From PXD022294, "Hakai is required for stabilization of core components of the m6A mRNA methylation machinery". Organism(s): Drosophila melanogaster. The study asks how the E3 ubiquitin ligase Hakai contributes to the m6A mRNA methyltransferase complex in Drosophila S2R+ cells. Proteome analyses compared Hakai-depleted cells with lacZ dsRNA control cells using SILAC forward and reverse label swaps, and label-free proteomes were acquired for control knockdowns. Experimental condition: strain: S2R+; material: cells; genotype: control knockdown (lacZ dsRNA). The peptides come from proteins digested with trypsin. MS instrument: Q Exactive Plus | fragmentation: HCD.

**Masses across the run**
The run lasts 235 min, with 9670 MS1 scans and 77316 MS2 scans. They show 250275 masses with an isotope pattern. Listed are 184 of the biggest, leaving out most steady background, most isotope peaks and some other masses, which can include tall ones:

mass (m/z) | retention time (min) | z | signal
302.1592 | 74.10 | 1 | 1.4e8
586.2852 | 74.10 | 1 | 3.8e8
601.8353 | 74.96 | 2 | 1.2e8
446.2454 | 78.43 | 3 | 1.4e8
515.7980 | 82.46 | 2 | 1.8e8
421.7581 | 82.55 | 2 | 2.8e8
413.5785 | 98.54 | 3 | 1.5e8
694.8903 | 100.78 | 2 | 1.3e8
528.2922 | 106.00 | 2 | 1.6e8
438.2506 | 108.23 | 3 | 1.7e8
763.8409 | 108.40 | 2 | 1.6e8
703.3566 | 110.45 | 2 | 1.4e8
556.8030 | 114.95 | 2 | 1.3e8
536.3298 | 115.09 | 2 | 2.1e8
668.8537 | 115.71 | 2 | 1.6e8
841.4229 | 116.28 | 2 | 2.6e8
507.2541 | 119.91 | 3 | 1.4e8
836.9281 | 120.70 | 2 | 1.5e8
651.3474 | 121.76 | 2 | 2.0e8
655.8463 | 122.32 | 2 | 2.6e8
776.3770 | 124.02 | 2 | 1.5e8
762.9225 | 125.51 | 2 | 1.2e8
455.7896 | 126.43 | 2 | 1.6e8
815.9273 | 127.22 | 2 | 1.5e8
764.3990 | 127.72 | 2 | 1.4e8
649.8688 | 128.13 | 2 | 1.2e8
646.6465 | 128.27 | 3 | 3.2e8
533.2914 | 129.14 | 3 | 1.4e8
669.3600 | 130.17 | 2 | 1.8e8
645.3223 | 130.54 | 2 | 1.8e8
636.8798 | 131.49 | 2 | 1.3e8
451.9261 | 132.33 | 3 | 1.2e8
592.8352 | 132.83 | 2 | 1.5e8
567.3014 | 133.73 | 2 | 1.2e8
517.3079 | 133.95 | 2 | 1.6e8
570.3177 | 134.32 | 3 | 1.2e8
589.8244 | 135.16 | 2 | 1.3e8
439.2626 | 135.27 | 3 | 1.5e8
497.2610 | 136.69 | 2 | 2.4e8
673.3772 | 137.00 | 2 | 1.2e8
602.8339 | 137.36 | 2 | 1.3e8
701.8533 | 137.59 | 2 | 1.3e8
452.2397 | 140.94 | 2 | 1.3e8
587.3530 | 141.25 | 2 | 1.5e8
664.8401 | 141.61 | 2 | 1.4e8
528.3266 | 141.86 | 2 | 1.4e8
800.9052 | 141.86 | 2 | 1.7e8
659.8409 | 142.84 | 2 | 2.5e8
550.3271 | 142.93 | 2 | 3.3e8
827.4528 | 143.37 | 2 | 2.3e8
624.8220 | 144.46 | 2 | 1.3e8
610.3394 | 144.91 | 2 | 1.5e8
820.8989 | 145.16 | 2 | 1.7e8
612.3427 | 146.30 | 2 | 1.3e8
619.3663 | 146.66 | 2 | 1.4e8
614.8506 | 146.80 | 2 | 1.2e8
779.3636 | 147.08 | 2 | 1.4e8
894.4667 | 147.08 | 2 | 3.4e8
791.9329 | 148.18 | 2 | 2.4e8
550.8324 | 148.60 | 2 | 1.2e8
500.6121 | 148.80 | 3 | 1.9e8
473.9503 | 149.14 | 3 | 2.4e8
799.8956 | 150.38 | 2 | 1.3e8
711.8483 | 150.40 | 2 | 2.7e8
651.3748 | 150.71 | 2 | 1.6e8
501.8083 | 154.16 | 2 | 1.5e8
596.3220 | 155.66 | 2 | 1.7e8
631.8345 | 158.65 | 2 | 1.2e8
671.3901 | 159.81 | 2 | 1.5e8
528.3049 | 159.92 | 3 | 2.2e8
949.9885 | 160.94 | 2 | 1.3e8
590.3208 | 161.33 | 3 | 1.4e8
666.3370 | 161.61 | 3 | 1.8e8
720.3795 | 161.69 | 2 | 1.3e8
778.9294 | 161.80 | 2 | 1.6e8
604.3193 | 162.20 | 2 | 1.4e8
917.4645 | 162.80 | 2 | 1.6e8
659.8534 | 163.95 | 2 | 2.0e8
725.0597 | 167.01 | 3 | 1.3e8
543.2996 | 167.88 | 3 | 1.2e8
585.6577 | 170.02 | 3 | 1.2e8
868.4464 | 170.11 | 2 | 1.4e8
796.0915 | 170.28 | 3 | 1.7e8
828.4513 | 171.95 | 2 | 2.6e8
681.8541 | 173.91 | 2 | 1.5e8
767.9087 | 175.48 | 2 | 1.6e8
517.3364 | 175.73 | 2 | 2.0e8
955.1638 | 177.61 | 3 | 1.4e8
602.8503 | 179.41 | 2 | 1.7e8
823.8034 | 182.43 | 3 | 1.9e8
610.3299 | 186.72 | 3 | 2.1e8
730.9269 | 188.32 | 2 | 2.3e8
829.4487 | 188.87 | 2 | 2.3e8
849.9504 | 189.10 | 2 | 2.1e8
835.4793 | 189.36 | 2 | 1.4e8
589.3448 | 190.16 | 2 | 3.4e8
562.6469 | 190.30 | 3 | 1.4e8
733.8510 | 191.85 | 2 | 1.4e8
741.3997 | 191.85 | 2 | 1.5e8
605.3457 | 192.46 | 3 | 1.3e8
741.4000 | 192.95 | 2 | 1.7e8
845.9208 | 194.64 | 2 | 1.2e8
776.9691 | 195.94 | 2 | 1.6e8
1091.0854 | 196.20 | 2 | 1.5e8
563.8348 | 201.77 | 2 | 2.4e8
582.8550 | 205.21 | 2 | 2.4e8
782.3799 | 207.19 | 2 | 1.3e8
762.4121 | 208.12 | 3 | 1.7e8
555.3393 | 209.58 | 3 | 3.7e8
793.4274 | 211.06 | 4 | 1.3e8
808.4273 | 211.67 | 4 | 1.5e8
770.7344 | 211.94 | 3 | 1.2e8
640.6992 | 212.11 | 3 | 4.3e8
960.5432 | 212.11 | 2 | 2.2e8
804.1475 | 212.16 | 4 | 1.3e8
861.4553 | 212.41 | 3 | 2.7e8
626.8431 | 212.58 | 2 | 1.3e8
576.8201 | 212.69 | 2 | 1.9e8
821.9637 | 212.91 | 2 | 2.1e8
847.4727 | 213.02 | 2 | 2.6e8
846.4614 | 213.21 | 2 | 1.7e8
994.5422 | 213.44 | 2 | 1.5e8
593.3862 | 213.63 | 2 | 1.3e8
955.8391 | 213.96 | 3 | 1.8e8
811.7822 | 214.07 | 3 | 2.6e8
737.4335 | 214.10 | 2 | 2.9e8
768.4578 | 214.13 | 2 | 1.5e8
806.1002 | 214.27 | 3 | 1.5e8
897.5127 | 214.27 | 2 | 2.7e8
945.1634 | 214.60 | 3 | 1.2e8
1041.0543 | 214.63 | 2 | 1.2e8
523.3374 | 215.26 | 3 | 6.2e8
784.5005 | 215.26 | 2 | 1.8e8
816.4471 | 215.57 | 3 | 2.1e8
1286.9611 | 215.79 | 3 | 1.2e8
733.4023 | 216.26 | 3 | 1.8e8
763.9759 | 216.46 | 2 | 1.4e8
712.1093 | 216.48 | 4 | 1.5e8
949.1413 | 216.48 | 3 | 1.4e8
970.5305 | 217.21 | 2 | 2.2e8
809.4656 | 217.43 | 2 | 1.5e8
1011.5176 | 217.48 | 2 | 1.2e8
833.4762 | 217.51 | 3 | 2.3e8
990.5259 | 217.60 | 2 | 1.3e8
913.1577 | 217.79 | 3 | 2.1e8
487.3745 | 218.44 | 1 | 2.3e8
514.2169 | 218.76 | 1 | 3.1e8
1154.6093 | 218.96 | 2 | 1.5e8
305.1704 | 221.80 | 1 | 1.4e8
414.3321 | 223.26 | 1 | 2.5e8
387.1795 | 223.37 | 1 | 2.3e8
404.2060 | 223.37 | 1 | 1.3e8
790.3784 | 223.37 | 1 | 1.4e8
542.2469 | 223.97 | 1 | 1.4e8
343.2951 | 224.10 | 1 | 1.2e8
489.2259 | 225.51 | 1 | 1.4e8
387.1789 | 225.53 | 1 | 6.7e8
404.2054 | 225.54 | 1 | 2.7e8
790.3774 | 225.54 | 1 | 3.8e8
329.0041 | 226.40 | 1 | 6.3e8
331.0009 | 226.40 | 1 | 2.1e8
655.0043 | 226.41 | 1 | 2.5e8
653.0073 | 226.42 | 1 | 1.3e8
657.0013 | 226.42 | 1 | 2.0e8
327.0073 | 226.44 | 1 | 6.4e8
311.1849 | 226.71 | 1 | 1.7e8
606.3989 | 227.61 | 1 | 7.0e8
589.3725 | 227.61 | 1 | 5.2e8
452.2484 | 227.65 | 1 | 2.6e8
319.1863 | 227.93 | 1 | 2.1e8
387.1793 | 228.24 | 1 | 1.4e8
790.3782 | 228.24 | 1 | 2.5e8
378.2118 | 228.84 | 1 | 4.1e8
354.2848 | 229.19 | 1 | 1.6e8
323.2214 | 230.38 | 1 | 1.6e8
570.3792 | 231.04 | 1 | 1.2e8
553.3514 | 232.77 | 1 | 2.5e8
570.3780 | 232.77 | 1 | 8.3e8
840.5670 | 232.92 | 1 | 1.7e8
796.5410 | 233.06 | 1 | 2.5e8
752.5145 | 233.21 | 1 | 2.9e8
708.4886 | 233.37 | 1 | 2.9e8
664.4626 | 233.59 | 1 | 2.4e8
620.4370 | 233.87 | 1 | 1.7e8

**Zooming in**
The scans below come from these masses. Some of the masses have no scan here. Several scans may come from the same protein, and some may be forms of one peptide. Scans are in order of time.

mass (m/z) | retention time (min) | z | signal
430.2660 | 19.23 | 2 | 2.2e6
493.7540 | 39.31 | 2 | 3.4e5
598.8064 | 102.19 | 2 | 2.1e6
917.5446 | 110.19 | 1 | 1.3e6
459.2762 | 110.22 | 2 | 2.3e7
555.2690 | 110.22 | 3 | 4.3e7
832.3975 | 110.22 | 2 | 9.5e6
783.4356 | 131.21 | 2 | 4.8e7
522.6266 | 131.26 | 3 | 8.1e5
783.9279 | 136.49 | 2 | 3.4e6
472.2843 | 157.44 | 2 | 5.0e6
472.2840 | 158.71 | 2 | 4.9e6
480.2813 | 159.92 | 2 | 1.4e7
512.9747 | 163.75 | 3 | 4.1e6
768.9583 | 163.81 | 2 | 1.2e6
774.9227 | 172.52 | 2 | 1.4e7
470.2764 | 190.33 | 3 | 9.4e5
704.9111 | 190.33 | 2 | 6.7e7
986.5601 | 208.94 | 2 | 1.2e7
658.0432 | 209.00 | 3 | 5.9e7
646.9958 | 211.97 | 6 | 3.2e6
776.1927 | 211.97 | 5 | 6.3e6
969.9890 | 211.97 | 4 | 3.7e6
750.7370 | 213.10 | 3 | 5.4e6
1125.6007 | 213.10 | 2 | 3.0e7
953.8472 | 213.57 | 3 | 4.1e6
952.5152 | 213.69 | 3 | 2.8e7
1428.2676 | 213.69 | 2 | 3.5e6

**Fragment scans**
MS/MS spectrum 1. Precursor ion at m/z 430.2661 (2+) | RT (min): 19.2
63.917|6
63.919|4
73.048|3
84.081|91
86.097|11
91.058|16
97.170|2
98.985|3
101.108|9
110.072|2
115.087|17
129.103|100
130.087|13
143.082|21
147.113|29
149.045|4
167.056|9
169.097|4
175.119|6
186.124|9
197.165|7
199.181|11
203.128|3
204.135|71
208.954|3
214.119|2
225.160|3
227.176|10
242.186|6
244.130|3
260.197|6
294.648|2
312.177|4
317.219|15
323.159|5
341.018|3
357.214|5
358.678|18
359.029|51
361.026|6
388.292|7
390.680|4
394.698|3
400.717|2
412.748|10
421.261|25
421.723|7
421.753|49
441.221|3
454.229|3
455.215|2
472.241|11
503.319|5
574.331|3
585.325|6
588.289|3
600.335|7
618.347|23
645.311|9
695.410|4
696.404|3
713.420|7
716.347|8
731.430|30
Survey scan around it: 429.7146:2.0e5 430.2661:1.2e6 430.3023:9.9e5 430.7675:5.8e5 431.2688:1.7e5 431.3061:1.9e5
Assigned peaks: 147.11 = y1; 260.20 = y2; 388.29 = y3; 503.32 = y4; 618.35 = y5; 731.43 = y6; 242.19 = b2; 357.21 = b3; 472.24 = b4; 600.34 = b5; 713.42 = b6; 129.10 = y1-H2O; 130.09 = y1-NH3; 225.16 = b2-NH3; 454.23 = b4-H2O; 455.22 = b4-NH3; 695.41 = b6-H2O; 101.11 = a1; 421.26 = parent-H2O(2+); 421.75 = parent-NH3(2+); 84.08 = K-NH3 immonium; 86.10 = L/I immonium
Top candidate: KLDDKLK - confident, 99%

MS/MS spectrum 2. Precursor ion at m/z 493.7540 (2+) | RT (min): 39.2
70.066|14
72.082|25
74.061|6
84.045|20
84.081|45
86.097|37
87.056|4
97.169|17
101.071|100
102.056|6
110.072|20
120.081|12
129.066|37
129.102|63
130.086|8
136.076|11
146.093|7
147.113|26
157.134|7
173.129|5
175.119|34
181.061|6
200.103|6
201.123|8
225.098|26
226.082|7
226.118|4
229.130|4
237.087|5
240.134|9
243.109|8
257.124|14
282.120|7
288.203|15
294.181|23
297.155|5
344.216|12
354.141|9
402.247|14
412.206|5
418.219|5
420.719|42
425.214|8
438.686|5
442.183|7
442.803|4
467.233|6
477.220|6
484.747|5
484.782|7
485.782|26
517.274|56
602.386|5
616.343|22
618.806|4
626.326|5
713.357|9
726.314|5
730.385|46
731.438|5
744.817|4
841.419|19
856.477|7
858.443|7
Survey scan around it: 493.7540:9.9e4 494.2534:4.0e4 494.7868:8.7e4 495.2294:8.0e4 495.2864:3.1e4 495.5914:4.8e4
Assigned peaks: 175.12 = y1; 288.20 = y2; 402.25 = y3; 517.27 = y4; 616.34 = y5; 730.39 = y6; 858.44 = y7; 129.07 = b2; 257.12 = b3; 713.36 = y6-NH3; 841.42 = y7-NH3; 420.72 = y7-H2O(2+); 354.14 = b4-NH3; 101.07 = a2; 229.13 = a3; 484.75 = parent-H2O(2+); 200.10 = int AQ; 243.11 = int QN; 72.08 = V immonium; 84.05 = Q-NH3 immonium; 86.10 = L/I immonium; 87.06 = N immonium
Top candidate: GAQNVDNLR - confident, 99%

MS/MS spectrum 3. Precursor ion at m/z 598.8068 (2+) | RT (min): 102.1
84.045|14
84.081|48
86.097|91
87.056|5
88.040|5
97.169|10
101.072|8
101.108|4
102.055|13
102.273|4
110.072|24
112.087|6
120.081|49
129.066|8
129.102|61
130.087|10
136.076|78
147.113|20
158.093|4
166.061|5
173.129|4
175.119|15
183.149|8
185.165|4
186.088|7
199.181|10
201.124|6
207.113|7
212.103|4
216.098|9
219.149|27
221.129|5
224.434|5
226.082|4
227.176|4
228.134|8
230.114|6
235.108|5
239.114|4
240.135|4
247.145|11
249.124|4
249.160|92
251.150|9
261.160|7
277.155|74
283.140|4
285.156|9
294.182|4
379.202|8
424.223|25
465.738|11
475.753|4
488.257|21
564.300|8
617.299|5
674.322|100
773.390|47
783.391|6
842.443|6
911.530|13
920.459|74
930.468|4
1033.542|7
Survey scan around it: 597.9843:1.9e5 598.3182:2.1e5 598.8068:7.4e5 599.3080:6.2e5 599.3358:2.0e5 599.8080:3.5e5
Assigned peaks: 175.12 = y1; 488.26 = y4; 617.30 = y5; 674.32 = y6; 773.39 = y7; 920.46 = y8; 1033.54 = y9; 277.16 = b2; 424.22 = b3; 158.09 = y1-NH3; 249.16 = a2; 186.09 = int GQ; 219.15 = int FV-CO; 247.15 = int FV; 261.16 = int LF; 84.05 = E-H2O immonium; 86.10 = L/I immonium; 101.07 = Q immonium; 102.06 = E immonium; 112.09 = R-NH3 immonium; 120.08 = F immonium; 136.08 = Y immonium
Top candidate: YLFVGEGQQR - confident, 99%

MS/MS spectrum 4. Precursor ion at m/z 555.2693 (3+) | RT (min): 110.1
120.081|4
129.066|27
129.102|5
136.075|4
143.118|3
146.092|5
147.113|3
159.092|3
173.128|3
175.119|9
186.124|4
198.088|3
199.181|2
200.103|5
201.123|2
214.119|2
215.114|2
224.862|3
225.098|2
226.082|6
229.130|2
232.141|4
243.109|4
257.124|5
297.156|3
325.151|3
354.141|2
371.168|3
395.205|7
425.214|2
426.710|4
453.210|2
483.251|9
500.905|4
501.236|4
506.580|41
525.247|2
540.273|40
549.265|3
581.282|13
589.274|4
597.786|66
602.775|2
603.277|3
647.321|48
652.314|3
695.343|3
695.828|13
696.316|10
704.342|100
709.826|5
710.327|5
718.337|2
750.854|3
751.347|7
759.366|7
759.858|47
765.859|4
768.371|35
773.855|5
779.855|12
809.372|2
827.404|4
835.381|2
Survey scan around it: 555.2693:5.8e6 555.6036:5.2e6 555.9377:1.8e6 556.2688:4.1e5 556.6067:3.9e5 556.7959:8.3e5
Relative to scan 2, the neutral mass is about 677.29 Da heavier. The peaks in common include scan 2's b2, b3 and y1.
Assigned peaks: 175.12 = y1; 232.14 = y2; 395.21 = y3; 581.28 = y4; 696.32 = y5; 426.71 = y6(2+); 483.25 = y7(2+); 540.27 = y8(2+); 597.79 = y9(2+); 647.32 = y10(2+); 704.34 = y11(2+); 768.37 = y12(2+); 129.07 = b2; 257.12 = b3; 371.17 = b4; 215.11 = y2-NH3; 835.38 = y6-NH3; 589.27 = y9-NH3(2+); 695.34 = y11-H2O(2+); 695.83 = y11-NH3(2+); 759.37 = y12-H2O(2+); 759.86 = y12-NH3(2+); 354.14 = b4-NH3; 453.21 = b5-NH3; 229.13 = a3; 549.27 = parent-H2O(3+); 186.12 = int NV-CO; 200.10 = int AQ; 214.12 = int NV; 243.11 = int QN; 136.08 = Y immonium; 159.09 = W immonium
Top candidate: GAQNVDNLRDWYGR - confident, 99%

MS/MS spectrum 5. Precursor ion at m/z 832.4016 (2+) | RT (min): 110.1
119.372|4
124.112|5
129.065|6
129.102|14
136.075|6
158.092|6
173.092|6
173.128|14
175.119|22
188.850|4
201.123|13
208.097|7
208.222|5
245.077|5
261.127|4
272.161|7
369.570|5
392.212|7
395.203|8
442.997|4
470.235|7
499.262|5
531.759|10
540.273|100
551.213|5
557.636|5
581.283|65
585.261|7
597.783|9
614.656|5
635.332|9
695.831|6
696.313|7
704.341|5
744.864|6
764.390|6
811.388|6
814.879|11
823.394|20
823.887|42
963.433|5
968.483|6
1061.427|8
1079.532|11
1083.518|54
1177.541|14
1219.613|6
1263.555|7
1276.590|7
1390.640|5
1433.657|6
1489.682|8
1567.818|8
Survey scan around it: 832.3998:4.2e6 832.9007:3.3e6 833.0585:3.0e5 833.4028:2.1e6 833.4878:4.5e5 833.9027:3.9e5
Same neutral mass as scan 4, at another charge and at about the same time. The peaks in common include scan 4's b2, y1, y3, y4, y5, y8(2+), y9(2+) and y11(2+).
Assigned peaks: 175.12 = y1; 395.20 = y3; 581.28 = y4; 696.31 = y5; 1079.53 = y8; 540.27 = y8(2+); 597.78 = y9(2+); 704.34 = y11(2+); 129.07 = b2; 470.24 = b5; 585.26 = b6; 968.48 = b9; 1083.52 = b10; 1489.68 = b13; 158.09 = y1-NH3; 531.76 = y8-NH3(2+); 1177.54 = y9-NH3; 1390.64 = y11-NH3; 695.83 = y11-NH3(2+); 823.39 = parent-H2O(2+); 823.89 = parent-NH3(2+); 499.26 = int DNLR; 136.08 = Y immonium
Top candidate: GAQNVDNLRDWYGR - confident, 99%

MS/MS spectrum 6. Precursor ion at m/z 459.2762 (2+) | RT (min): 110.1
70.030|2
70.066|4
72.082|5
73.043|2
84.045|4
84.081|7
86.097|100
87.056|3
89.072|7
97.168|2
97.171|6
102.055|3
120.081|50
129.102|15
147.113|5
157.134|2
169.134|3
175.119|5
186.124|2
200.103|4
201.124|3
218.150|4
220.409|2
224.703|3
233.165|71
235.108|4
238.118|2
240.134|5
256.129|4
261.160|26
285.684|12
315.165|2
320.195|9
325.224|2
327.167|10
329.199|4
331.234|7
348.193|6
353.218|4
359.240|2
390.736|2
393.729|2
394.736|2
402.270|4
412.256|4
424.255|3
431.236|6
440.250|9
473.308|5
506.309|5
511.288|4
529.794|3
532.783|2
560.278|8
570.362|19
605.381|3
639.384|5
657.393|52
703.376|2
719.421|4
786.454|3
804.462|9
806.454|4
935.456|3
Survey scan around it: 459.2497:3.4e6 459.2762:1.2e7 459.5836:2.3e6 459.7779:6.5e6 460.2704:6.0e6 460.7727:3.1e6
Assigned peaks: 147.11 = y1; 218.15 = y2; 331.23 = y3; 402.27 = y4; 473.31 = y5; 570.36 = y6; 285.68 = y6(2+); 657.39 = y7; 329.20 = y7(2+); 804.46 = y8; 261.16 = b2; 348.19 = b3; 129.10 = y1-H2O; 201.12 = y2-NH3; 639.38 = y7-H2O; 786.45 = y8-H2O; 393.73 = y8-H2O(2+); 233.17 = a2; 320.20 = a3; 235.11 = int FS; 238.12 = int SPA-H2O; 240.13 = int PAA; 256.13 = int SPA; 327.17 = int SPAA; 353.22 = int PAAI; 424.26 = int PAAIA; 70.07 = P immonium; 84.08 = K-NH3 immonium; 86.10 = L/I immonium; 120.08 = F immonium
Top candidate: LFSPAAIAK - confident, 99%

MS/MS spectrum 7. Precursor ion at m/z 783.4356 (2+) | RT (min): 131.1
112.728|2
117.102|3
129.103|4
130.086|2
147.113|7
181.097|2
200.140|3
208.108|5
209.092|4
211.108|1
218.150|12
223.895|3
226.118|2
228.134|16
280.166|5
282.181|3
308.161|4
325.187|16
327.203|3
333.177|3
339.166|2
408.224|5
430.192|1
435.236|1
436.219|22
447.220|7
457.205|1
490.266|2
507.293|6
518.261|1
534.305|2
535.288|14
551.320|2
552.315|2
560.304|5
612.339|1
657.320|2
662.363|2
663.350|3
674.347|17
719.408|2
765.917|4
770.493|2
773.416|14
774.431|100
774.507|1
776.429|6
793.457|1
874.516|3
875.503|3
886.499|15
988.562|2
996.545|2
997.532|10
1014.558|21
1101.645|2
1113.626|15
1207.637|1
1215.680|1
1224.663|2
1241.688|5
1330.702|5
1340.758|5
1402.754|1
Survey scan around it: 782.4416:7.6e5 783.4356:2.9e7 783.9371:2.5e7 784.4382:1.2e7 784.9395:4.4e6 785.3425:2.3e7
Assigned peaks: 147.11 = y1; 218.15 = y2; 333.18 = y3; 447.22 = y4; 560.30 = y5; 674.35 = y6; 773.42 = y7; 886.50 = y8; 1014.56 = y9; 1113.63 = y10; 1241.69 = y11; 1340.76 = y12; 719.41 = y13(2+); 226.12 = b2; 325.19 = b3; 552.32 = b5; 793.46 = b7; 129.10 = y1-H2O; 130.09 = y1-NH3; 200.14 = y2-H2O; 430.19 = y4-NH3; 657.32 = y6-NH3; 996.55 = y9-H2O; 997.53 = y9-NH3; 1224.66 = y11-NH3; 612.34 = y11-H2O(2+); 208.11 = b2-H2O; 209.09 = b2-NH3; 308.16 = b3-NH3; 435.24 = b4-H2O; 436.22 = b4-NH3; 534.31 = b5-H2O; 535.29 = b5-NH3; 662.36 = b6-H2O; 663.35 = b6-NH3; 776.43 = b7-NH3; 874.52 = b8-H2O; 875.50 = b8-NH3; 988.56 = b9-H2O; 1101.65 = b10-H2O; 1215.68 = b11-H2O; 1330.70 = b12-H2O; 774.43 = parent-H2O(2+); 228.13 = int VQ; 327.20 = int VQV; 457.21 = int NLND
Top candidate: QPVQVQLVNLNDAK - confident, 99%

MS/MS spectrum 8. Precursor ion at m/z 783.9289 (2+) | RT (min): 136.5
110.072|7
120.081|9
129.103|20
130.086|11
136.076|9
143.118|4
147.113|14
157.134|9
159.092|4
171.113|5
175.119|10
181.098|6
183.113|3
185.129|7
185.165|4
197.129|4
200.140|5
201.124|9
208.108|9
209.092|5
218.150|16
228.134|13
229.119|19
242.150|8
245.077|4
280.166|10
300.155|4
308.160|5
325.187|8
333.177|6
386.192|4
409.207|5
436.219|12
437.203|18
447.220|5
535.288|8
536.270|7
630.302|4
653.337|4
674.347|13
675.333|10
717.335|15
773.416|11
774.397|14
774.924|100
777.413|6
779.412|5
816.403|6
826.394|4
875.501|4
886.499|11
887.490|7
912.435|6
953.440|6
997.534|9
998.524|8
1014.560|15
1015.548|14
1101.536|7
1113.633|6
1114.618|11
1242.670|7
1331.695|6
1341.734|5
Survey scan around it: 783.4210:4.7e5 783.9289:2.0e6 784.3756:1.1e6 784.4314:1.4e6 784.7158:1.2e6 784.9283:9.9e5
Compared with scan 7, the neutral mass is about 0.99 Da heavier. The peaks in common include that scan's y2, y3, y4, y6, y7, y8, y9 and y10. Moved by the same mass: scan 7's y11 to 1242.67, y12 to 1341.73.
Assigned peaks: 147.11 = y1; 218.15 = y2; 333.18 = y3; 447.22 = y4; 674.35 = y6; 773.42 = y7; 886.50 = y8; 1014.56 = y9; 1113.63 = y10; 1242.67 = y11; 1341.73 = y12; 325.19 = b3; 129.10 = y1-H2O; 130.09 = y1-NH3; 200.14 = y2-H2O; 201.12 = y2-NH3; 997.53 = y9-NH3; 208.11 = b2-H2O; 209.09 = b2-NH3; 308.16 = b3-NH3; 436.22 = b4-H2O; 437.20 = b4-NH3; 535.29 = b5-H2O; 536.27 = b5-NH3; 777.41 = b7-NH3; 875.50 = b8-H2O; 1331.70 = b12-H2O; 774.92 = parent-H2O(2+); 197.13 = int PV; 228.13 = int VQ; 229.12 = int VQ(deam); 242.15 = int QL
Top candidate: QPVQ(deam)VQLVNLNDAK - confident, 99%

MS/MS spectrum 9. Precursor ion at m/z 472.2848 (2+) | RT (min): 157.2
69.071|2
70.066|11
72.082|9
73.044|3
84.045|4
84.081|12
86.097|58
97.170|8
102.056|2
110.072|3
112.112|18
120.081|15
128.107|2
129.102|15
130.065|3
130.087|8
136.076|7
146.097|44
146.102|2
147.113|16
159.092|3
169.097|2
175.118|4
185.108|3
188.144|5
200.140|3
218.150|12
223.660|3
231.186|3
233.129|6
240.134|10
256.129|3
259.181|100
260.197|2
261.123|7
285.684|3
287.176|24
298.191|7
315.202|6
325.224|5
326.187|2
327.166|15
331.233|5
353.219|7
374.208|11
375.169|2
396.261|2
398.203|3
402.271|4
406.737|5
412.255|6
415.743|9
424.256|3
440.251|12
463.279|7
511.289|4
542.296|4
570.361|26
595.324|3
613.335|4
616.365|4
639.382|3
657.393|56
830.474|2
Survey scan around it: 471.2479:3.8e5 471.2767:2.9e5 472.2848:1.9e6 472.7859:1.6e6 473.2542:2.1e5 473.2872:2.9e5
Assigned peaks: none
Top candidate: not identified

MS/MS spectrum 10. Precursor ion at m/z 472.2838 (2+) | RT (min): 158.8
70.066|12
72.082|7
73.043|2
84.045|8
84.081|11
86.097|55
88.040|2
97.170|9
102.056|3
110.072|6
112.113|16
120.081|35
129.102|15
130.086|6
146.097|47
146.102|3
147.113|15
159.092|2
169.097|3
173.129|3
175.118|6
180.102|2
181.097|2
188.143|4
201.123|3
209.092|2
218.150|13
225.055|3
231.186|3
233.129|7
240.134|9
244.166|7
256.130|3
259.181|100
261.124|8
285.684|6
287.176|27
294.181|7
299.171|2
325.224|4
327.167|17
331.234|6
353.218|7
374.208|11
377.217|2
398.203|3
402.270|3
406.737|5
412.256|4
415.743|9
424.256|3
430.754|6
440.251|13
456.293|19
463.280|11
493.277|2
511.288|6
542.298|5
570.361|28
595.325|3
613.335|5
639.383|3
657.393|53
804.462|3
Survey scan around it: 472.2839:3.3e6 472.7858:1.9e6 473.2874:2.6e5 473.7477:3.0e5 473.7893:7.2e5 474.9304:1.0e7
Relative to scan 6, the neutral mass is about 26.02 Da heavier. Recurring here: scan 6's y1, y2, y3, y4, y6, y6(2+), y7 and y8. Moved by the same mass: scan 6's b2 to 287.18, b3 to 374.21.
Assigned peaks: 147.11 = y1; 218.15 = y2; 331.23 = y3; 402.27 = y4; 570.36 = y6; 285.68 = y6(2+); 657.39 = y7; 804.46 = y8; 287.18 = b2; 374.21 = b3; 542.30 = b5; 613.34 = b6; 129.10 = y1-H2O; 130.09 = y1-NH3; 201.12 = y2-NH3; 639.38 = y7-H2O; 595.33 = b6-H2O; 112.11 = a1; 259.18 = a2; 463.28 = parent-H2O(2+); 169.10 = int PA; 240.13 = int PAA; 256.13 = int SPA; 327.17 = int SPAA; 353.22 = int PAAI; 424.26 = int PAAIA; 70.07 = P immonium; 84.08 = K-NH3 immonium; 86.10 = L/I immonium; 120.08 = F immonium
Top candidate: (+26)-LFSPAAIAK - probable, 85%

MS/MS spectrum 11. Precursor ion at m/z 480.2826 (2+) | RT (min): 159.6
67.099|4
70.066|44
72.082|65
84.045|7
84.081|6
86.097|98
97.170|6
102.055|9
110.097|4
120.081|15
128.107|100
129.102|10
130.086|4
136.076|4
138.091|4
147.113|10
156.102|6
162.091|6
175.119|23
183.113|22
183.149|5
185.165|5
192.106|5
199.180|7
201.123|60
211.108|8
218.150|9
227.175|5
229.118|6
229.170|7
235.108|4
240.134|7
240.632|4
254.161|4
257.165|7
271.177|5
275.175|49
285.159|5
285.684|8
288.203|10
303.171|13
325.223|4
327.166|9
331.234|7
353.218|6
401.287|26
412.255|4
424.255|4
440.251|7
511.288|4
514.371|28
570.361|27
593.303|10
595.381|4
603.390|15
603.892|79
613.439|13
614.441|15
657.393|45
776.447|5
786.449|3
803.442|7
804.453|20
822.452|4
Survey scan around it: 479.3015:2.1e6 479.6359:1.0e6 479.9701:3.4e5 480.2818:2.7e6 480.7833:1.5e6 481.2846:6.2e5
Relative to scan 6, the neutral mass is about 42.01 Da heavier. Recurring here: that scan's y1, y2, y3, y6, y6(2+) and y7. Shifted by that mass: that scan's b2 to 303.17.
Assigned peaks: 147.11 = y1; 218.15 = y2; 331.23 = y3; 570.36 = y6; 285.68 = y6(2+); 657.39 = y7; 156.10 = b1; 303.17 = b2; 129.10 = y1-H2O; 130.09 = y1-NH3; 201.12 = y2-NH3; 786.45 = y8-H2O; 285.16 = b2-H2O; 128.11 = a1; 275.18 = a2; 235.11 = int FS; 240.13 = int PAA; 327.17 = int SPAA; 353.22 = int PAAI; 424.26 = int PAAIA; 70.07 = P immonium; 84.08 = K-NH3 immonium; 86.10 = L/I immonium; 120.08 = F immonium
Top candidate: (ac)-LFSPAAIAK - likely, 80%

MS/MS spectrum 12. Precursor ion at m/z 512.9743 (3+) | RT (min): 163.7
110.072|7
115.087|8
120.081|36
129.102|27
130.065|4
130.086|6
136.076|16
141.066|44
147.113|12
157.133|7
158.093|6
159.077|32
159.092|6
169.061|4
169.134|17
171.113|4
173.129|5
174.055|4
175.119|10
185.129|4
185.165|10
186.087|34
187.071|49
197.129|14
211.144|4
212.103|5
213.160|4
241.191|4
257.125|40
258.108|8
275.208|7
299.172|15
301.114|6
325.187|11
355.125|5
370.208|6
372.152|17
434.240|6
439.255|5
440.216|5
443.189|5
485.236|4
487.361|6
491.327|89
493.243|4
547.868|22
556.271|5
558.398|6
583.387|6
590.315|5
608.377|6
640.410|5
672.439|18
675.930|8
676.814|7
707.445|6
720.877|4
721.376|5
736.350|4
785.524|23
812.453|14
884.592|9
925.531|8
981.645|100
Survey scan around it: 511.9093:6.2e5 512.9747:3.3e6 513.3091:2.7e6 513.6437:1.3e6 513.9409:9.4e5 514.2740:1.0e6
Assigned peaks: 147.11 = y1; 275.21 = y2; 487.36 = y4; 558.40 = y5; 672.44 = y6; 785.52 = y7; 884.59 = y8; 981.65 = y9; 491.33 = y9(2+); 547.87 = y10(2+); 583.39 = y11(2+); 640.41 = y12(2+); 675.93 = y13(2+); 187.07 = b2; 258.11 = b3; 372.15 = b4; 443.19 = b5; 556.27 = b6; 129.10 = y1-H2O; 130.09 = y1-NH3; 169.06 = b2-H2O; 355.13 = b4-NH3; 159.08 = a2; 157.13 = int AL-CO; 158.09 = int AN-CO; 169.13 = int PV-CO; 185.13 = int AL; 185.17 = int VL-CO; 186.09 = int AN; 197.13 = int PV; 211.14 = int LP; 213.16 = int VL; 257.13 = int ANA; 299.17 = int NAL; 301.11 = int DAN; 370.21 = int ANAL; 608.38 = int PVLNAL
Top candidate: ADANALPVLNALVKK - confident, 99%

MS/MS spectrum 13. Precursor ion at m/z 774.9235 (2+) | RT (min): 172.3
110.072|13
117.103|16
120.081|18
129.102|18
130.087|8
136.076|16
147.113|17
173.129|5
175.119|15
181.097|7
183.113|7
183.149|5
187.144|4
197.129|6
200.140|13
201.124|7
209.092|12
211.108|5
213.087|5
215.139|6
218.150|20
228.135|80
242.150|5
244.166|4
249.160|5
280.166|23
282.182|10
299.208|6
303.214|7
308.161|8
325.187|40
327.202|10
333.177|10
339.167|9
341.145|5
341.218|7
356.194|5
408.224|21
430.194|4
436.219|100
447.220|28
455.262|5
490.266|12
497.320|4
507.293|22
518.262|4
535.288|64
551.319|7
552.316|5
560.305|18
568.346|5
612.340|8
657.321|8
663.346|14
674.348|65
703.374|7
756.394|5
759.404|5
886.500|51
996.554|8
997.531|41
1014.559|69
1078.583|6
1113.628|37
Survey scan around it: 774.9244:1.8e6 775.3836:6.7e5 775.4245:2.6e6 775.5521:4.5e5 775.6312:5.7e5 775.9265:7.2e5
Relative to scan 7, this peptide measures about 17.02 Da lighter. The peaks in common include that scan's y2, y3, y4, y5, y6, y8, y9 and y10. Moved by the same mass: scan 7's b2 to 209.09, b3 to 308.16, b5 to 535.29.
Assigned peaks: 147.11 = y1; 218.15 = y2; 333.18 = y3; 447.22 = y4; 560.31 = y5; 674.35 = y6; 886.50 = y8; 1014.56 = y9; 1113.63 = y10; 209.09 = b2; 308.16 = b3; 436.22 = b4; 535.29 = b5; 663.35 = b6; 129.10 = y1-H2O; 130.09 = y1-NH3; 200.14 = y2-H2O; 201.12 = y2-NH3; 430.19 = y4-NH3; 657.32 = y6-NH3; 756.39 = y7-NH3; 996.55 = y9-H2O; 997.53 = y9-NH3; 612.34 = y11-H2O(2+); 518.26 = b5-NH3; 759.40 = b7-NH3; 181.10 = a2; 280.17 = a3; 408.22 = a4; 507.29 = a5; 197.13 = int PV; 228.14 = int VQ; 242.15 = int QL; 325.19 = int PVQ; 327.20 = int VQV; 341.22 = int VQL; 356.19 = int QVQ; 455.26 = int VQVQ; 552.32 = int PVQVQ
Top candidate: (pyro)-QPVQVQLVNLNDAK - confident, 99%

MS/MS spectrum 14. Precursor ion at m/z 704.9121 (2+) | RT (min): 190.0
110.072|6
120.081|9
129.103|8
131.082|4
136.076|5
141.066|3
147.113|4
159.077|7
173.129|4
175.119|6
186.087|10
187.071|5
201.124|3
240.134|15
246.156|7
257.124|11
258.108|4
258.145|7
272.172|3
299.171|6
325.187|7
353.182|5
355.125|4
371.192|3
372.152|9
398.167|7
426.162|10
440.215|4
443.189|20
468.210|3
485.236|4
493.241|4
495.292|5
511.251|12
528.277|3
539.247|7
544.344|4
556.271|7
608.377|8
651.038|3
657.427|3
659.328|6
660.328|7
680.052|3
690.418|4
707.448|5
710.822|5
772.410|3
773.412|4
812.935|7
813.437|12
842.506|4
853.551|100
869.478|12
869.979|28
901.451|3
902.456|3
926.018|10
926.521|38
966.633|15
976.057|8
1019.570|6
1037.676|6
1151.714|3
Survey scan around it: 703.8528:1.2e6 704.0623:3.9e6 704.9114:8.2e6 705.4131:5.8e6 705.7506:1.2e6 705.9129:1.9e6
Compared with scan 12, this peptide measures about 128.09 Da lighter. Recurring here: that scan's b2, b3, b4, b5, b6 and y1. Moved by the same mass: scan 12's y6 to 544.34 (y5 here), y7 to 657.43 (y6 here), y9 to 853.55 (y8 here).
Assigned peaks: 147.11 = y1; 544.34 = y5; 657.43 = y6; 853.55 = y8; 966.63 = y9; 1037.68 = y10; 1151.71 = y11; 187.07 = b2; 258.11 = b3; 372.15 = b4; 443.19 = b5; 556.27 = b6; 129.10 = y1-H2O; 355.13 = b4-NH3; 426.16 = b5-NH3; 539.25 = b6-NH3; 159.08 = a2; 528.28 = a6; 257.12 = int ANA; 299.17 = int NAL; 495.29 = int PVLNA; 608.38 = int PVLNAL
Top candidate: ADANALPVLNALVK - confident, 99%

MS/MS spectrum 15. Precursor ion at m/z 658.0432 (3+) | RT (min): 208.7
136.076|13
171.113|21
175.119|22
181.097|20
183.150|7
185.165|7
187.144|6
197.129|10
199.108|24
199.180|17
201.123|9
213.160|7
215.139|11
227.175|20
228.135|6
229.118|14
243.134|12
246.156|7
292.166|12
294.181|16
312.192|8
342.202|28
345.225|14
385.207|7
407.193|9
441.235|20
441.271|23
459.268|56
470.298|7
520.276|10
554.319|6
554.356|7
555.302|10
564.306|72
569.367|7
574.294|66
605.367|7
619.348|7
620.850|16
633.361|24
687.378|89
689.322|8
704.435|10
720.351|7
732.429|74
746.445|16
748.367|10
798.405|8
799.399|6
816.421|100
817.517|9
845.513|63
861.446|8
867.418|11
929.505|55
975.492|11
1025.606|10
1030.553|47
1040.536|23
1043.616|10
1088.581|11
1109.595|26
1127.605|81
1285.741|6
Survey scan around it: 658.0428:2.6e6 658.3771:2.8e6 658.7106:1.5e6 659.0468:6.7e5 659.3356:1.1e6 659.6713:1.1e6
Assigned peaks: 175.12 = y1; 345.23 = y3; 459.27 = y4; 574.29 = y5; 687.38 = y6; 816.42 = y7; 929.51 = y8; 1030.55 = y9; 1127.61 = y10; 564.31 = y10(2+); 620.85 = y11(2+); 292.17 = b2; 407.19 = b3; 520.28 = b4; 633.36 = b5; 732.43 = b6; 845.51 = b7; 1043.62 = b9; 1285.74 = b11; 798.41 = y7-H2O; 799.40 = y7-NH3; 1109.60 = y10-H2O; 555.30 = y10-H2O(2+); 1025.61 = b9-H2O; 605.37 = a5; 704.44 = a6; 817.52 = a7; 171.11 = int GL; 181.10 = int PT-H2O; 185.17 = int LV-CO; 187.14 = int TL-CO; 197.13 = int TL-H2O; 199.11 = int PT; 199.18 = int LL-CO; 201.12 = int DL-CO; 213.16 = int LV; 215.14 = int TL; 227.18 = int LL; 229.12 = int DL; 243.13 = int LE; 294.18 = int LPT-H2O; 312.19 = int LPT; 342.20 = int DLL; 441.24 = int PTLE; 441.27 = int DLLV; 470.30 = int KDLL; 554.32 = int PTLEL; 136.08 = Y immonium
Top candidate: YKDLLVLPTLELDNGLR - confident, 99%

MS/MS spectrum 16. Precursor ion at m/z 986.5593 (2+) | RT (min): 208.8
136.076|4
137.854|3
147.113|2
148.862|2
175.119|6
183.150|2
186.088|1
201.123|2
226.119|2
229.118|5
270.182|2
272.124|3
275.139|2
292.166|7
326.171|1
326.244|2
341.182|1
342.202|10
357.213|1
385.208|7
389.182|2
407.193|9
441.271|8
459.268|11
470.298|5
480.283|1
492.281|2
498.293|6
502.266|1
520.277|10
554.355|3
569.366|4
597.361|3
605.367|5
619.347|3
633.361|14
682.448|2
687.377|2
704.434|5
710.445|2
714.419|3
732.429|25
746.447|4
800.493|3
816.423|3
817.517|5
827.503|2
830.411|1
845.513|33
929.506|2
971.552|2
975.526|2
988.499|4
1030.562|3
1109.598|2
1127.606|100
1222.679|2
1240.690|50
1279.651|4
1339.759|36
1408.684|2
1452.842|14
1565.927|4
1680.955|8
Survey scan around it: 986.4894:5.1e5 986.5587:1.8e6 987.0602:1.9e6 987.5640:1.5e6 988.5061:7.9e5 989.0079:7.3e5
Same neutral mass as scan 15, at another charge and at about the same time. The peaks in common include scan 15's b7, y1, y4, y6, y7, y8, y9 and y10.
Assigned peaks: 175.12 = y1; 459.27 = y4; 687.38 = y6; 816.42 = y7; 929.51 = y8; 1030.56 = y9; 1127.61 = y10; 1240.69 = y11; 1339.76 = y12; 1452.84 = y13; 1565.93 = y14; 1680.96 = y15; 292.17 = b2; 407.19 = b3; 520.28 = b4; 633.36 = b5; 732.43 = b6; 845.51 = b7; 1109.60 = y10-H2O; 1222.68 = y11-H2O; 275.14 = b2-NH3; 389.18 = b3-H2O; 502.27 = b4-H2O; 714.42 = b6-H2O; 827.50 = b7-H2O; 492.28 = a4; 605.37 = a5; 704.43 = a6; 817.52 = a7; 201.12 = int DL-CO; 229.12 = int DL; 326.24 = int LLV; 342.20 = int DLL; 357.21 = int KDL; 441.27 = int DLLV; 470.30 = int KDLL; 136.08 = Y immonium
Top candidate: YKDLLVLPTLELDNGLR - confident, 99%

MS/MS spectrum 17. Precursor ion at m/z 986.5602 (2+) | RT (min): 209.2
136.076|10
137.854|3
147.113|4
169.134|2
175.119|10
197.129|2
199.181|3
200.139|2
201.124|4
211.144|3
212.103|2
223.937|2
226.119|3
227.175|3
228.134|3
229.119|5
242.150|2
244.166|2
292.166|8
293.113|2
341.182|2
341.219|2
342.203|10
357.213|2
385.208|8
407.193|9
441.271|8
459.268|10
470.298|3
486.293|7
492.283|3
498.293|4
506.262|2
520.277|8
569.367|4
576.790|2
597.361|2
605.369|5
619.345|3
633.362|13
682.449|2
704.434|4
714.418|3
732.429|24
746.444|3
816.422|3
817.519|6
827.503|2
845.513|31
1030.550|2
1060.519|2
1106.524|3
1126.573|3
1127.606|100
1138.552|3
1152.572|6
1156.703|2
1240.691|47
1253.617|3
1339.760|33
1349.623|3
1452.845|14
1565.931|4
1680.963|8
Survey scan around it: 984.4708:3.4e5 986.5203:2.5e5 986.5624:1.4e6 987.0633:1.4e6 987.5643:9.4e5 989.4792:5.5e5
Same precursor as scan 16 and at about the same time. Recurring here: that scan's y7, y9, y10, y11, y12, y13, y14 and y15.
Assigned peaks: 175.12 = y1; 459.27 = y4; 816.42 = y7; 1030.55 = y9; 1127.61 = y10; 1240.69 = y11; 1339.76 = y12; 1452.85 = y13; 1565.93 = y14; 1680.96 = y15; 292.17 = b2; 407.19 = b3; 520.28 = b4; 633.36 = b5; 732.43 = b6; 845.51 = b7; 1156.70 = b10; 714.42 = b6-H2O; 827.50 = b7-H2O; 492.28 = a4; 605.37 = a5; 704.43 = a6; 817.52 = a7; 199.18 = int LL-CO; 201.12 = int DL-CO; 211.14 = int LP; 227.18 = int LL; 229.12 = int DL; 342.20 = int DLL; 357.21 = int KDL; 441.27 = int DLLV; 470.30 = int KDLL; 136.08 = Y immonium
Top candidate: YKDLLVLPTLELDNGLR - confident, 99%

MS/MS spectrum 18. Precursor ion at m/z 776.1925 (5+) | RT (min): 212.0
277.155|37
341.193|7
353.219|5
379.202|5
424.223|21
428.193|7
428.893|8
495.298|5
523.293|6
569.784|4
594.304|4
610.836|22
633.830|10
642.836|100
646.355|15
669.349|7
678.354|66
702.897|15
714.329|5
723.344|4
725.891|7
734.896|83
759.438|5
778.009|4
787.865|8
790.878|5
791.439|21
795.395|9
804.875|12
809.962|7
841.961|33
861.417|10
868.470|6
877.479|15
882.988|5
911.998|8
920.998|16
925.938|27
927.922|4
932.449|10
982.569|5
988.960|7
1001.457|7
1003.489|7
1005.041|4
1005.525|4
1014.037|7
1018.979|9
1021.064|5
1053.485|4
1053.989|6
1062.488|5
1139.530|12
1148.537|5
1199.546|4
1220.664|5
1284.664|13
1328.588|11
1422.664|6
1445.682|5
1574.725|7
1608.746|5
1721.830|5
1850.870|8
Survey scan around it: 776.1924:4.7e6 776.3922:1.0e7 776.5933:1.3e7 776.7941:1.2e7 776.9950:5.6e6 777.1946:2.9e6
Assigned peaks: 341.19 = y3; 795.40 = y7; 932.45 = y8; 1003.49 = y9; 594.30 = y11(2+); 1284.66 = y12; 642.84 = y12(2+); 428.89 = y12(3+); 678.35 = y13(2+); 734.90 = y14(2+); 791.44 = y15(2+); 841.96 = y16(2+); 877.48 = y17(2+); 921.00 = y18(2+); 1014.04 = y19(2+); 277.16 = b2; 424.22 = b3; 523.29 = b4; 1422.66 = b12; 1608.75 = b13; 804.88 = b13(2+); 1721.83 = b14; 861.42 = b14(2+); 1850.87 = b15; 925.94 = b15(2+); 1018.98 = b16(2+); 1062.49 = b17(2+); 1148.54 = b19(2+); 1220.66 = y12-CH4SO; 610.84 = y12-CH4SO(2+); 646.36 = y13-CH4SO(2+); 702.90 = y14-CH4SO(2+); 759.44 = y15-CH4SO(2+); 809.96 = y16-CH4SO(2+); 868.47 = y17-H2O(2+); 912.00 = y18-H2O(2+); 1005.53 = y19-NH3(2+); 1053.49 = b17-H2O(2+); 1053.99 = b17-NH3(2+); 1139.53 = b19-H2O(2+); 495.30 = a4; 353.22 = int LAPA
Top candidate: YLFVGEGQQRDEWLEWSATLLAPALAHHM(ox)AVGHK - confident, 99%

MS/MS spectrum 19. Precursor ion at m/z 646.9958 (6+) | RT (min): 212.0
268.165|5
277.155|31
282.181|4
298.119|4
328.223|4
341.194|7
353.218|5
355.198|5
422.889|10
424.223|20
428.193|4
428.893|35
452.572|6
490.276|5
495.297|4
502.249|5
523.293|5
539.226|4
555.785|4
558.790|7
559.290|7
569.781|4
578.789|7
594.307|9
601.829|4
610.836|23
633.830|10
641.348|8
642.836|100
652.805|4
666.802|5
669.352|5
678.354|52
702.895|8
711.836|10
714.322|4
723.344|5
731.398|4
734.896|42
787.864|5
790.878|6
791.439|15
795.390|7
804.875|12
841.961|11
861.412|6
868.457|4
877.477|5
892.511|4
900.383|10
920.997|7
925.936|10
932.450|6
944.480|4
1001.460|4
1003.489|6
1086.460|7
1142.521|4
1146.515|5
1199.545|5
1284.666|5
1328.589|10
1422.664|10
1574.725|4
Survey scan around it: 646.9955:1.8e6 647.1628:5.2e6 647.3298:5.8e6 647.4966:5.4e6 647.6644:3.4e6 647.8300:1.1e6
The same neutral mass as scan 18, at another charge and at about the same time. The peaks in common include that scan's y12(2+), y12(3+), y13(2+), y14(2+), y15(2+), y16(2+), y17(2+) and y18(2+).
Assigned peaks: 341.19 = y3; 795.39 = y7; 932.45 = y8; 1003.49 = y9; 502.25 = y9(2+); 558.79 = y10(2+); 594.31 = y11(2+); 1284.67 = y12; 642.84 = y12(2+); 428.89 = y12(3+); 678.35 = y13(2+); 452.57 = y13(3+); 734.90 = y14(2+); 791.44 = y15(2+); 841.96 = y16(2+); 877.48 = y17(2+); 921.00 = y18(2+); 277.16 = b2; 424.22 = b3; 523.29 = b4; 1422.66 = b12; 711.84 = b12(2+); 804.88 = b13(2+); 861.41 = b14(2+); 925.94 = b15(2+); 731.40 = y7-CH4SO; 868.46 = y8-CH4SO; 610.84 = y12-CH4SO(2+); 702.90 = y14-CH4SO(2+); 495.30 = a4; 282.18 = int LAP; 328.22 = int TLL; 353.22 = int LAPA; 490.28 = int PALAH; 559.29 = y10(2+) iso1
Top candidate: YLFVGEGQQRDEWLEWSATLLAPALAHHM(ox)AVGHK - confident, 99%

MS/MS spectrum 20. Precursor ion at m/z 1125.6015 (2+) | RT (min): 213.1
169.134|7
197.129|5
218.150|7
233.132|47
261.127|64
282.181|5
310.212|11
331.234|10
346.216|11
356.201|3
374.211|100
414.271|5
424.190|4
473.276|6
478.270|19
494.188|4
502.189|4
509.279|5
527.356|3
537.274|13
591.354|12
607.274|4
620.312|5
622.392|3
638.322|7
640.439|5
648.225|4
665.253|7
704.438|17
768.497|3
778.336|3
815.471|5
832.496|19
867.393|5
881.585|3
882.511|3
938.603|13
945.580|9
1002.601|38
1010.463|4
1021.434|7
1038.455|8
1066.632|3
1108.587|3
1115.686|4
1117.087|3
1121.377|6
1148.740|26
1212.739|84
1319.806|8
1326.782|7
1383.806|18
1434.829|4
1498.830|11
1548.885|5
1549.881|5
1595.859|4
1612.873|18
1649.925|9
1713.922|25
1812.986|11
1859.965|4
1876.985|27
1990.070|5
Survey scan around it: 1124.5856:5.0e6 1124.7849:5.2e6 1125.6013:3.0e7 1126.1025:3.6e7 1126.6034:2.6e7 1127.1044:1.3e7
Assigned peaks: 218.15 = y2; 331.23 = y3; 478.27 = y4; 591.35 = y5; 704.44 = y6; 832.50 = y7; 945.58 = y8; 1002.60 = y9; 1115.69 = y10; 1212.74 = y11; 1326.78 = y12; 1383.81 = y13; 1498.83 = y14; 1612.87 = y15; 1713.92 = y16; 1876.99 = y17; 1990.07 = y18; 261.13 = b2; 374.21 = b3; 537.27 = b4; 638.32 = b5; 867.39 = b7; 1038.46 = b9; 414.27 = y4-CH4SO; 527.36 = y5-CH4SO; 640.44 = y6-CH4SO; 768.50 = y7-CH4SO; 815.47 = y7-NH3; 881.59 = y8-CH4SO; 938.60 = y9-CH4SO; 1148.74 = y11-CH4SO; 1319.81 = y13-CH4SO; 1434.83 = y14-CH4SO; 1548.89 = y15-CH4SO; 1595.86 = y15-NH3; 1649.93 = y16-CH4SO; 1812.99 = y17-CH4SO; 1859.97 = y17-NH3; 197.13 = b2-CH4SO; 310.21 = b3-CH4SO; 356.20 = b3-H2O; 473.28 = b4-CH4SO; 620.31 = b5-H2O; 1021.43 = b9-NH3; 233.13 = a2; 346.22 = a3; 509.28 = a4; 1010.46 = a9; 1117.09 = parent-NH3(2+); 494.19 = int YTND; 622.39 = int PLGLQL; 1549.88 = y15-CH4SO iso1
Top candidate: M(ox)IIYTNDGNPLGLQLLM(ox)LAK - confident, 99%

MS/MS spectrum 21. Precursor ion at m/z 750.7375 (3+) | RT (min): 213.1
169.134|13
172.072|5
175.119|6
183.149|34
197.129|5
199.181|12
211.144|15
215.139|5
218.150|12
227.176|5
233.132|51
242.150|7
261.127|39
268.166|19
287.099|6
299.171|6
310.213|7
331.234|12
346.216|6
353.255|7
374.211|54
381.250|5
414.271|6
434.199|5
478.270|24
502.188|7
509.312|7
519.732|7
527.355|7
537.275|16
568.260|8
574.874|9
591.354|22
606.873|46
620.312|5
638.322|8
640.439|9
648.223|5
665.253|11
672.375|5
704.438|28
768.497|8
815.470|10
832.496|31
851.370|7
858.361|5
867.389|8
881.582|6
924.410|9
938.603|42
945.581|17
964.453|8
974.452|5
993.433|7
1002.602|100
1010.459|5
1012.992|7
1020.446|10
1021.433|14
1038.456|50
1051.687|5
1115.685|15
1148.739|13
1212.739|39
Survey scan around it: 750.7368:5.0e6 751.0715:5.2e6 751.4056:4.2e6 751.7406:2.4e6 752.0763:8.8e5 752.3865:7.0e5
The same neutral mass as scan 20, at another charge and at about the same time. Shared peaks include that scan's y4, y5, y6, y7, y8, y9, y10 and y11.
Assigned peaks: 218.15 = y2; 331.23 = y3; 478.27 = y4; 591.35 = y5; 704.44 = y6; 832.50 = y7; 945.58 = y8; 1002.60 = y9; 1115.69 = y10; 1212.74 = y11; 606.87 = y11(2+); 261.13 = b2; 374.21 = b3; 537.28 = b4; 638.32 = b5; 867.39 = b7; 924.41 = b8; 1038.46 = b9; 414.27 = y4-CH4SO; 527.36 = y5-CH4SO; 640.44 = y6-CH4SO; 768.50 = y7-CH4SO; 815.47 = y7-NH3; 881.58 = y8-CH4SO; 938.60 = y9-CH4SO; 1051.69 = y10-CH4SO; 1148.74 = y11-CH4SO; 574.87 = y11-CH4SO(2+); 197.13 = b2-CH4SO; 310.21 = b3-CH4SO; 620.31 = b5-H2O; 974.45 = b9-CH4SO; 1020.45 = b9-H2O; 1021.43 = b9-NH3; 233.13 = a2; 346.22 = a3; 1010.46 = a9; 172.07 = int GN; 183.15 = int PL-CO; 199.18 = int II-CO; 211.14 = int PL; 227.18 = int II; 242.15 = int LQ; 268.17 = int PLG; 287.10 = int NDG; 299.17 = int GLQ; 381.25 = int PLGL; 509.31 = int PLGLQ
Top candidate: M(ox)IIYTNDGNPLGLQLLM(ox)LAK - confident, 99%

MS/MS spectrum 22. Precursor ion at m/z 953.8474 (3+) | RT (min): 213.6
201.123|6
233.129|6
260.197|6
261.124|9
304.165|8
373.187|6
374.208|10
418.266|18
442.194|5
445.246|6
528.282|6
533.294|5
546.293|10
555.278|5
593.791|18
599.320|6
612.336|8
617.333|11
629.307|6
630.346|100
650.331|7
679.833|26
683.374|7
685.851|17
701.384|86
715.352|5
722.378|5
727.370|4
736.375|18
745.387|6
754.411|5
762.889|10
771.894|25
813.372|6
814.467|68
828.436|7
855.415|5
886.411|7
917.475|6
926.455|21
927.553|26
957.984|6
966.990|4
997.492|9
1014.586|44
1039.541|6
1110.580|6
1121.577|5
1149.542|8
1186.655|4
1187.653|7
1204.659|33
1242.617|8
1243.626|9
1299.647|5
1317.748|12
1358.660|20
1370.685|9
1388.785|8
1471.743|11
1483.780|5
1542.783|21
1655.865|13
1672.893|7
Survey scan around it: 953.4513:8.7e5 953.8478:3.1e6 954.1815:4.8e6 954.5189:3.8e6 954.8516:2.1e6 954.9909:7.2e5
Assigned peaks: 260.20 = y2; 418.27 = y4; 533.29 = y5; 630.35 = y6; 701.38 = y7; 814.47 = y8; 927.55 = y9; 1014.59 = y10; 1204.66 = y11; 1317.75 = y12; 1388.79 = y13; 546.29 = b5; 617.33 = b6; 917.48 = b9; 1243.63 = b13; 1358.66 = b14; 679.83 = b14(2+); 1471.74 = b15; 736.38 = b15(2+); 1542.78 = b16; 771.89 = b16(2+); 1655.87 = b17; 828.44 = b17(2+); 966.99 = b19(2+); 201.12 = y4-NH3(2+); 612.34 = y6-H2O; 683.37 = y7-H2O; 1186.66 = y11-H2O; 528.28 = b5-H2O; 599.32 = b6-H2O; 997.49 = b10-NH3; 727.37 = b15-H2O(2+); 762.89 = b16-H2O(2+); 957.98 = b19-H2O(2+); 233.13 = int PY-CO; 261.12 = int PY; 304.17 = int IW(kyn); 374.21 = int PYL; 442.19 = int PSAAD; 445.25 = int PYLA; 555.28 = int PSAADI
Top candidate: ATPYLAGDKPSAADIAIW(kyn)SLLAPDGTLK - probable, 90%

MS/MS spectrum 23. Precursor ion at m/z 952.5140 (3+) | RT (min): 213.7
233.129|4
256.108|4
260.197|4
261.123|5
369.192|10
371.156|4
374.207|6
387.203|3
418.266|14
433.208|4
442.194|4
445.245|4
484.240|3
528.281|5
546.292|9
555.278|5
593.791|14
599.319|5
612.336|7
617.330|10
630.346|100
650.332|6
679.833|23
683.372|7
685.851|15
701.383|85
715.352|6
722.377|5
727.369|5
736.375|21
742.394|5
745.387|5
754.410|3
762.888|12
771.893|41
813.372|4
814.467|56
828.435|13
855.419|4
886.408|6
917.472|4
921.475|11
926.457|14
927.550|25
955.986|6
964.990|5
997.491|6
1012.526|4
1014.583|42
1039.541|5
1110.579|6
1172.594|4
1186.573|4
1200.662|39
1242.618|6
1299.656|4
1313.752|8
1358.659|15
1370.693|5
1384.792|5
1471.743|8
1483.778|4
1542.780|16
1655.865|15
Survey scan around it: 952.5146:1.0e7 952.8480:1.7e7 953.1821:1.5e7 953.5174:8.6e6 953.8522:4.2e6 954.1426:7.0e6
Relative to scan 22, this peptide measures about 4.00 Da lighter. The peaks in common include that scan's b17(2+), y2, y4, y6, y7, y8, y9 and y10. Moved by the same mass, divided by the ion's charge: that scan's b19(2+) to 964.99, y11 to 1200.66, y12 to 1313.75, y13 to 1384.79.
Assigned peaks: 260.20 = y2; 418.27 = y4; 630.35 = y6; 701.38 = y7; 814.47 = y8; 927.55 = y9; 1014.58 = y10; 1200.66 = y11; 1313.75 = y12; 1384.79 = y13; 433.21 = b4; 546.29 = b5; 617.33 = b6; 917.47 = b9; 1172.59 = b12; 1358.66 = b14; 679.83 = b14(2+); 1471.74 = b15; 736.38 = b15(2+); 1542.78 = b16; 771.89 = b16(2+); 1655.87 = b17; 828.44 = b17(2+); 921.48 = b18(2+); 964.99 = b19(2+); 612.34 = y6-H2O; 683.37 = y7-H2O; 528.28 = b5-H2O; 599.32 = b6-H2O; 997.49 = b10-NH3; 727.37 = b15-H2O(2+); 762.89 = b16-H2O(2+); 955.99 = b19-H2O(2+); 1012.53 = b20-H2O(2+); 233.13 = int PY-CO; 261.12 = int PY; 369.19 = int IWS-H2O; 371.16 = int PDGT; 374.21 = int PYL; 387.20 = int IWS; 442.19 = int PSAAD; 445.25 = int PYLA; 484.24 = int PDGTL; 555.28 = int PSAADI
Top candidate: ATPYLAGDKPSAADIAIWSLLAPDGTLK - confident, 99%

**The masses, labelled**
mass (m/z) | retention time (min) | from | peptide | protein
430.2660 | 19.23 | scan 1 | KLDDKLK | MetRS
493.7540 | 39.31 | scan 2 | GAQNVDNLR | MetRS
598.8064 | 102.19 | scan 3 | YLFVGEGQQR | a variant or close relative of MetRS
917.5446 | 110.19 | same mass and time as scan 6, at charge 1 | LFSPAAIAK | MetRS
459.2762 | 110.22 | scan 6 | LFSPAAIAK | MetRS
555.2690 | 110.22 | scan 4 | GAQNVDNLRDWYGR | MetRS
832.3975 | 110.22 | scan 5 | GAQNVDNLRDWYGR | MetRS
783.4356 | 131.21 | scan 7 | QPVQVQLVNLNDAK | MetRS
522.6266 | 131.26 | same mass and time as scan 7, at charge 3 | QPVQVQLVNLNDAK | MetRS
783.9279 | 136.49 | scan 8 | QPVQ(deam)VQLVNLNDAK | MetRS
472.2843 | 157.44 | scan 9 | unassigned | -
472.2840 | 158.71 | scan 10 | (+26)-LFSPAAIAK | MetRS
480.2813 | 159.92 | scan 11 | (ac)-LFSPAAIAK (uncertain) | MetRS, if the peptide is right
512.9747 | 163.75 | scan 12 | ADANALPVLNALVKK | MetRS
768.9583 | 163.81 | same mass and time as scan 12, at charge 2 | ADANALPVLNALVKK | MetRS
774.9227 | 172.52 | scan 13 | (pyro)-QPVQVQLVNLNDAK | MetRS
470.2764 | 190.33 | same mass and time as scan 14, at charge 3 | ADANALPVLNALVK | MetRS
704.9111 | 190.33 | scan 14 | ADANALPVLNALVK | MetRS
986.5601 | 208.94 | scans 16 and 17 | YKDLLVLPTLELDNGLR | MetRS
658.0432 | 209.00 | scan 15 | YKDLLVLPTLELDNGLR | MetRS
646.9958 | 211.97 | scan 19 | YLFVGEGQQRDEWLEWSATLLAPALAHHM(ox)AVGHK | a variant or close relative of MetRS
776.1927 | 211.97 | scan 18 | YLFVGEGQQRDEWLEWSATLLAPALAHHM(ox)AVGHK | a variant or close relative of MetRS
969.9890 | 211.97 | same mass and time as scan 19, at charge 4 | YLFVGEGQQRDEWLEWSATLLAPALAHHM(ox)AVGHK | a variant or close relative of MetRS
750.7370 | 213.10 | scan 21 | M(ox)IIYTNDGNPLGLQLLM(ox)LAK | MetRS
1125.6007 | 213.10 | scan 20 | M(ox)IIYTNDGNPLGLQLLM(ox)LAK | MetRS
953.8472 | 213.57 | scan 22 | ATPYLAGDKPSAADIAIW(kyn)SLLAPDGTLK | MetRS
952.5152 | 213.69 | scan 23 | ATPYLAGDKPSAADIAIWSLLAPDGTLK | MetRS
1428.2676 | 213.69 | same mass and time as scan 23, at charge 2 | ATPYLAGDKPSAADIAIWSLLAPDGTLK | MetRS

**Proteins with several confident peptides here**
- Scans 1, 2, 3, 4, 5, 6, 7, 8, 10, 12, 13, 14, 15, 16, 17, 18, 19, 20, 21, 22 and 23: 12 peptides of Methionine--tRNA ligase, cytoplasmic (MetRS, A1ZBE9) or of its close relatives. Scan 11 may belong here too.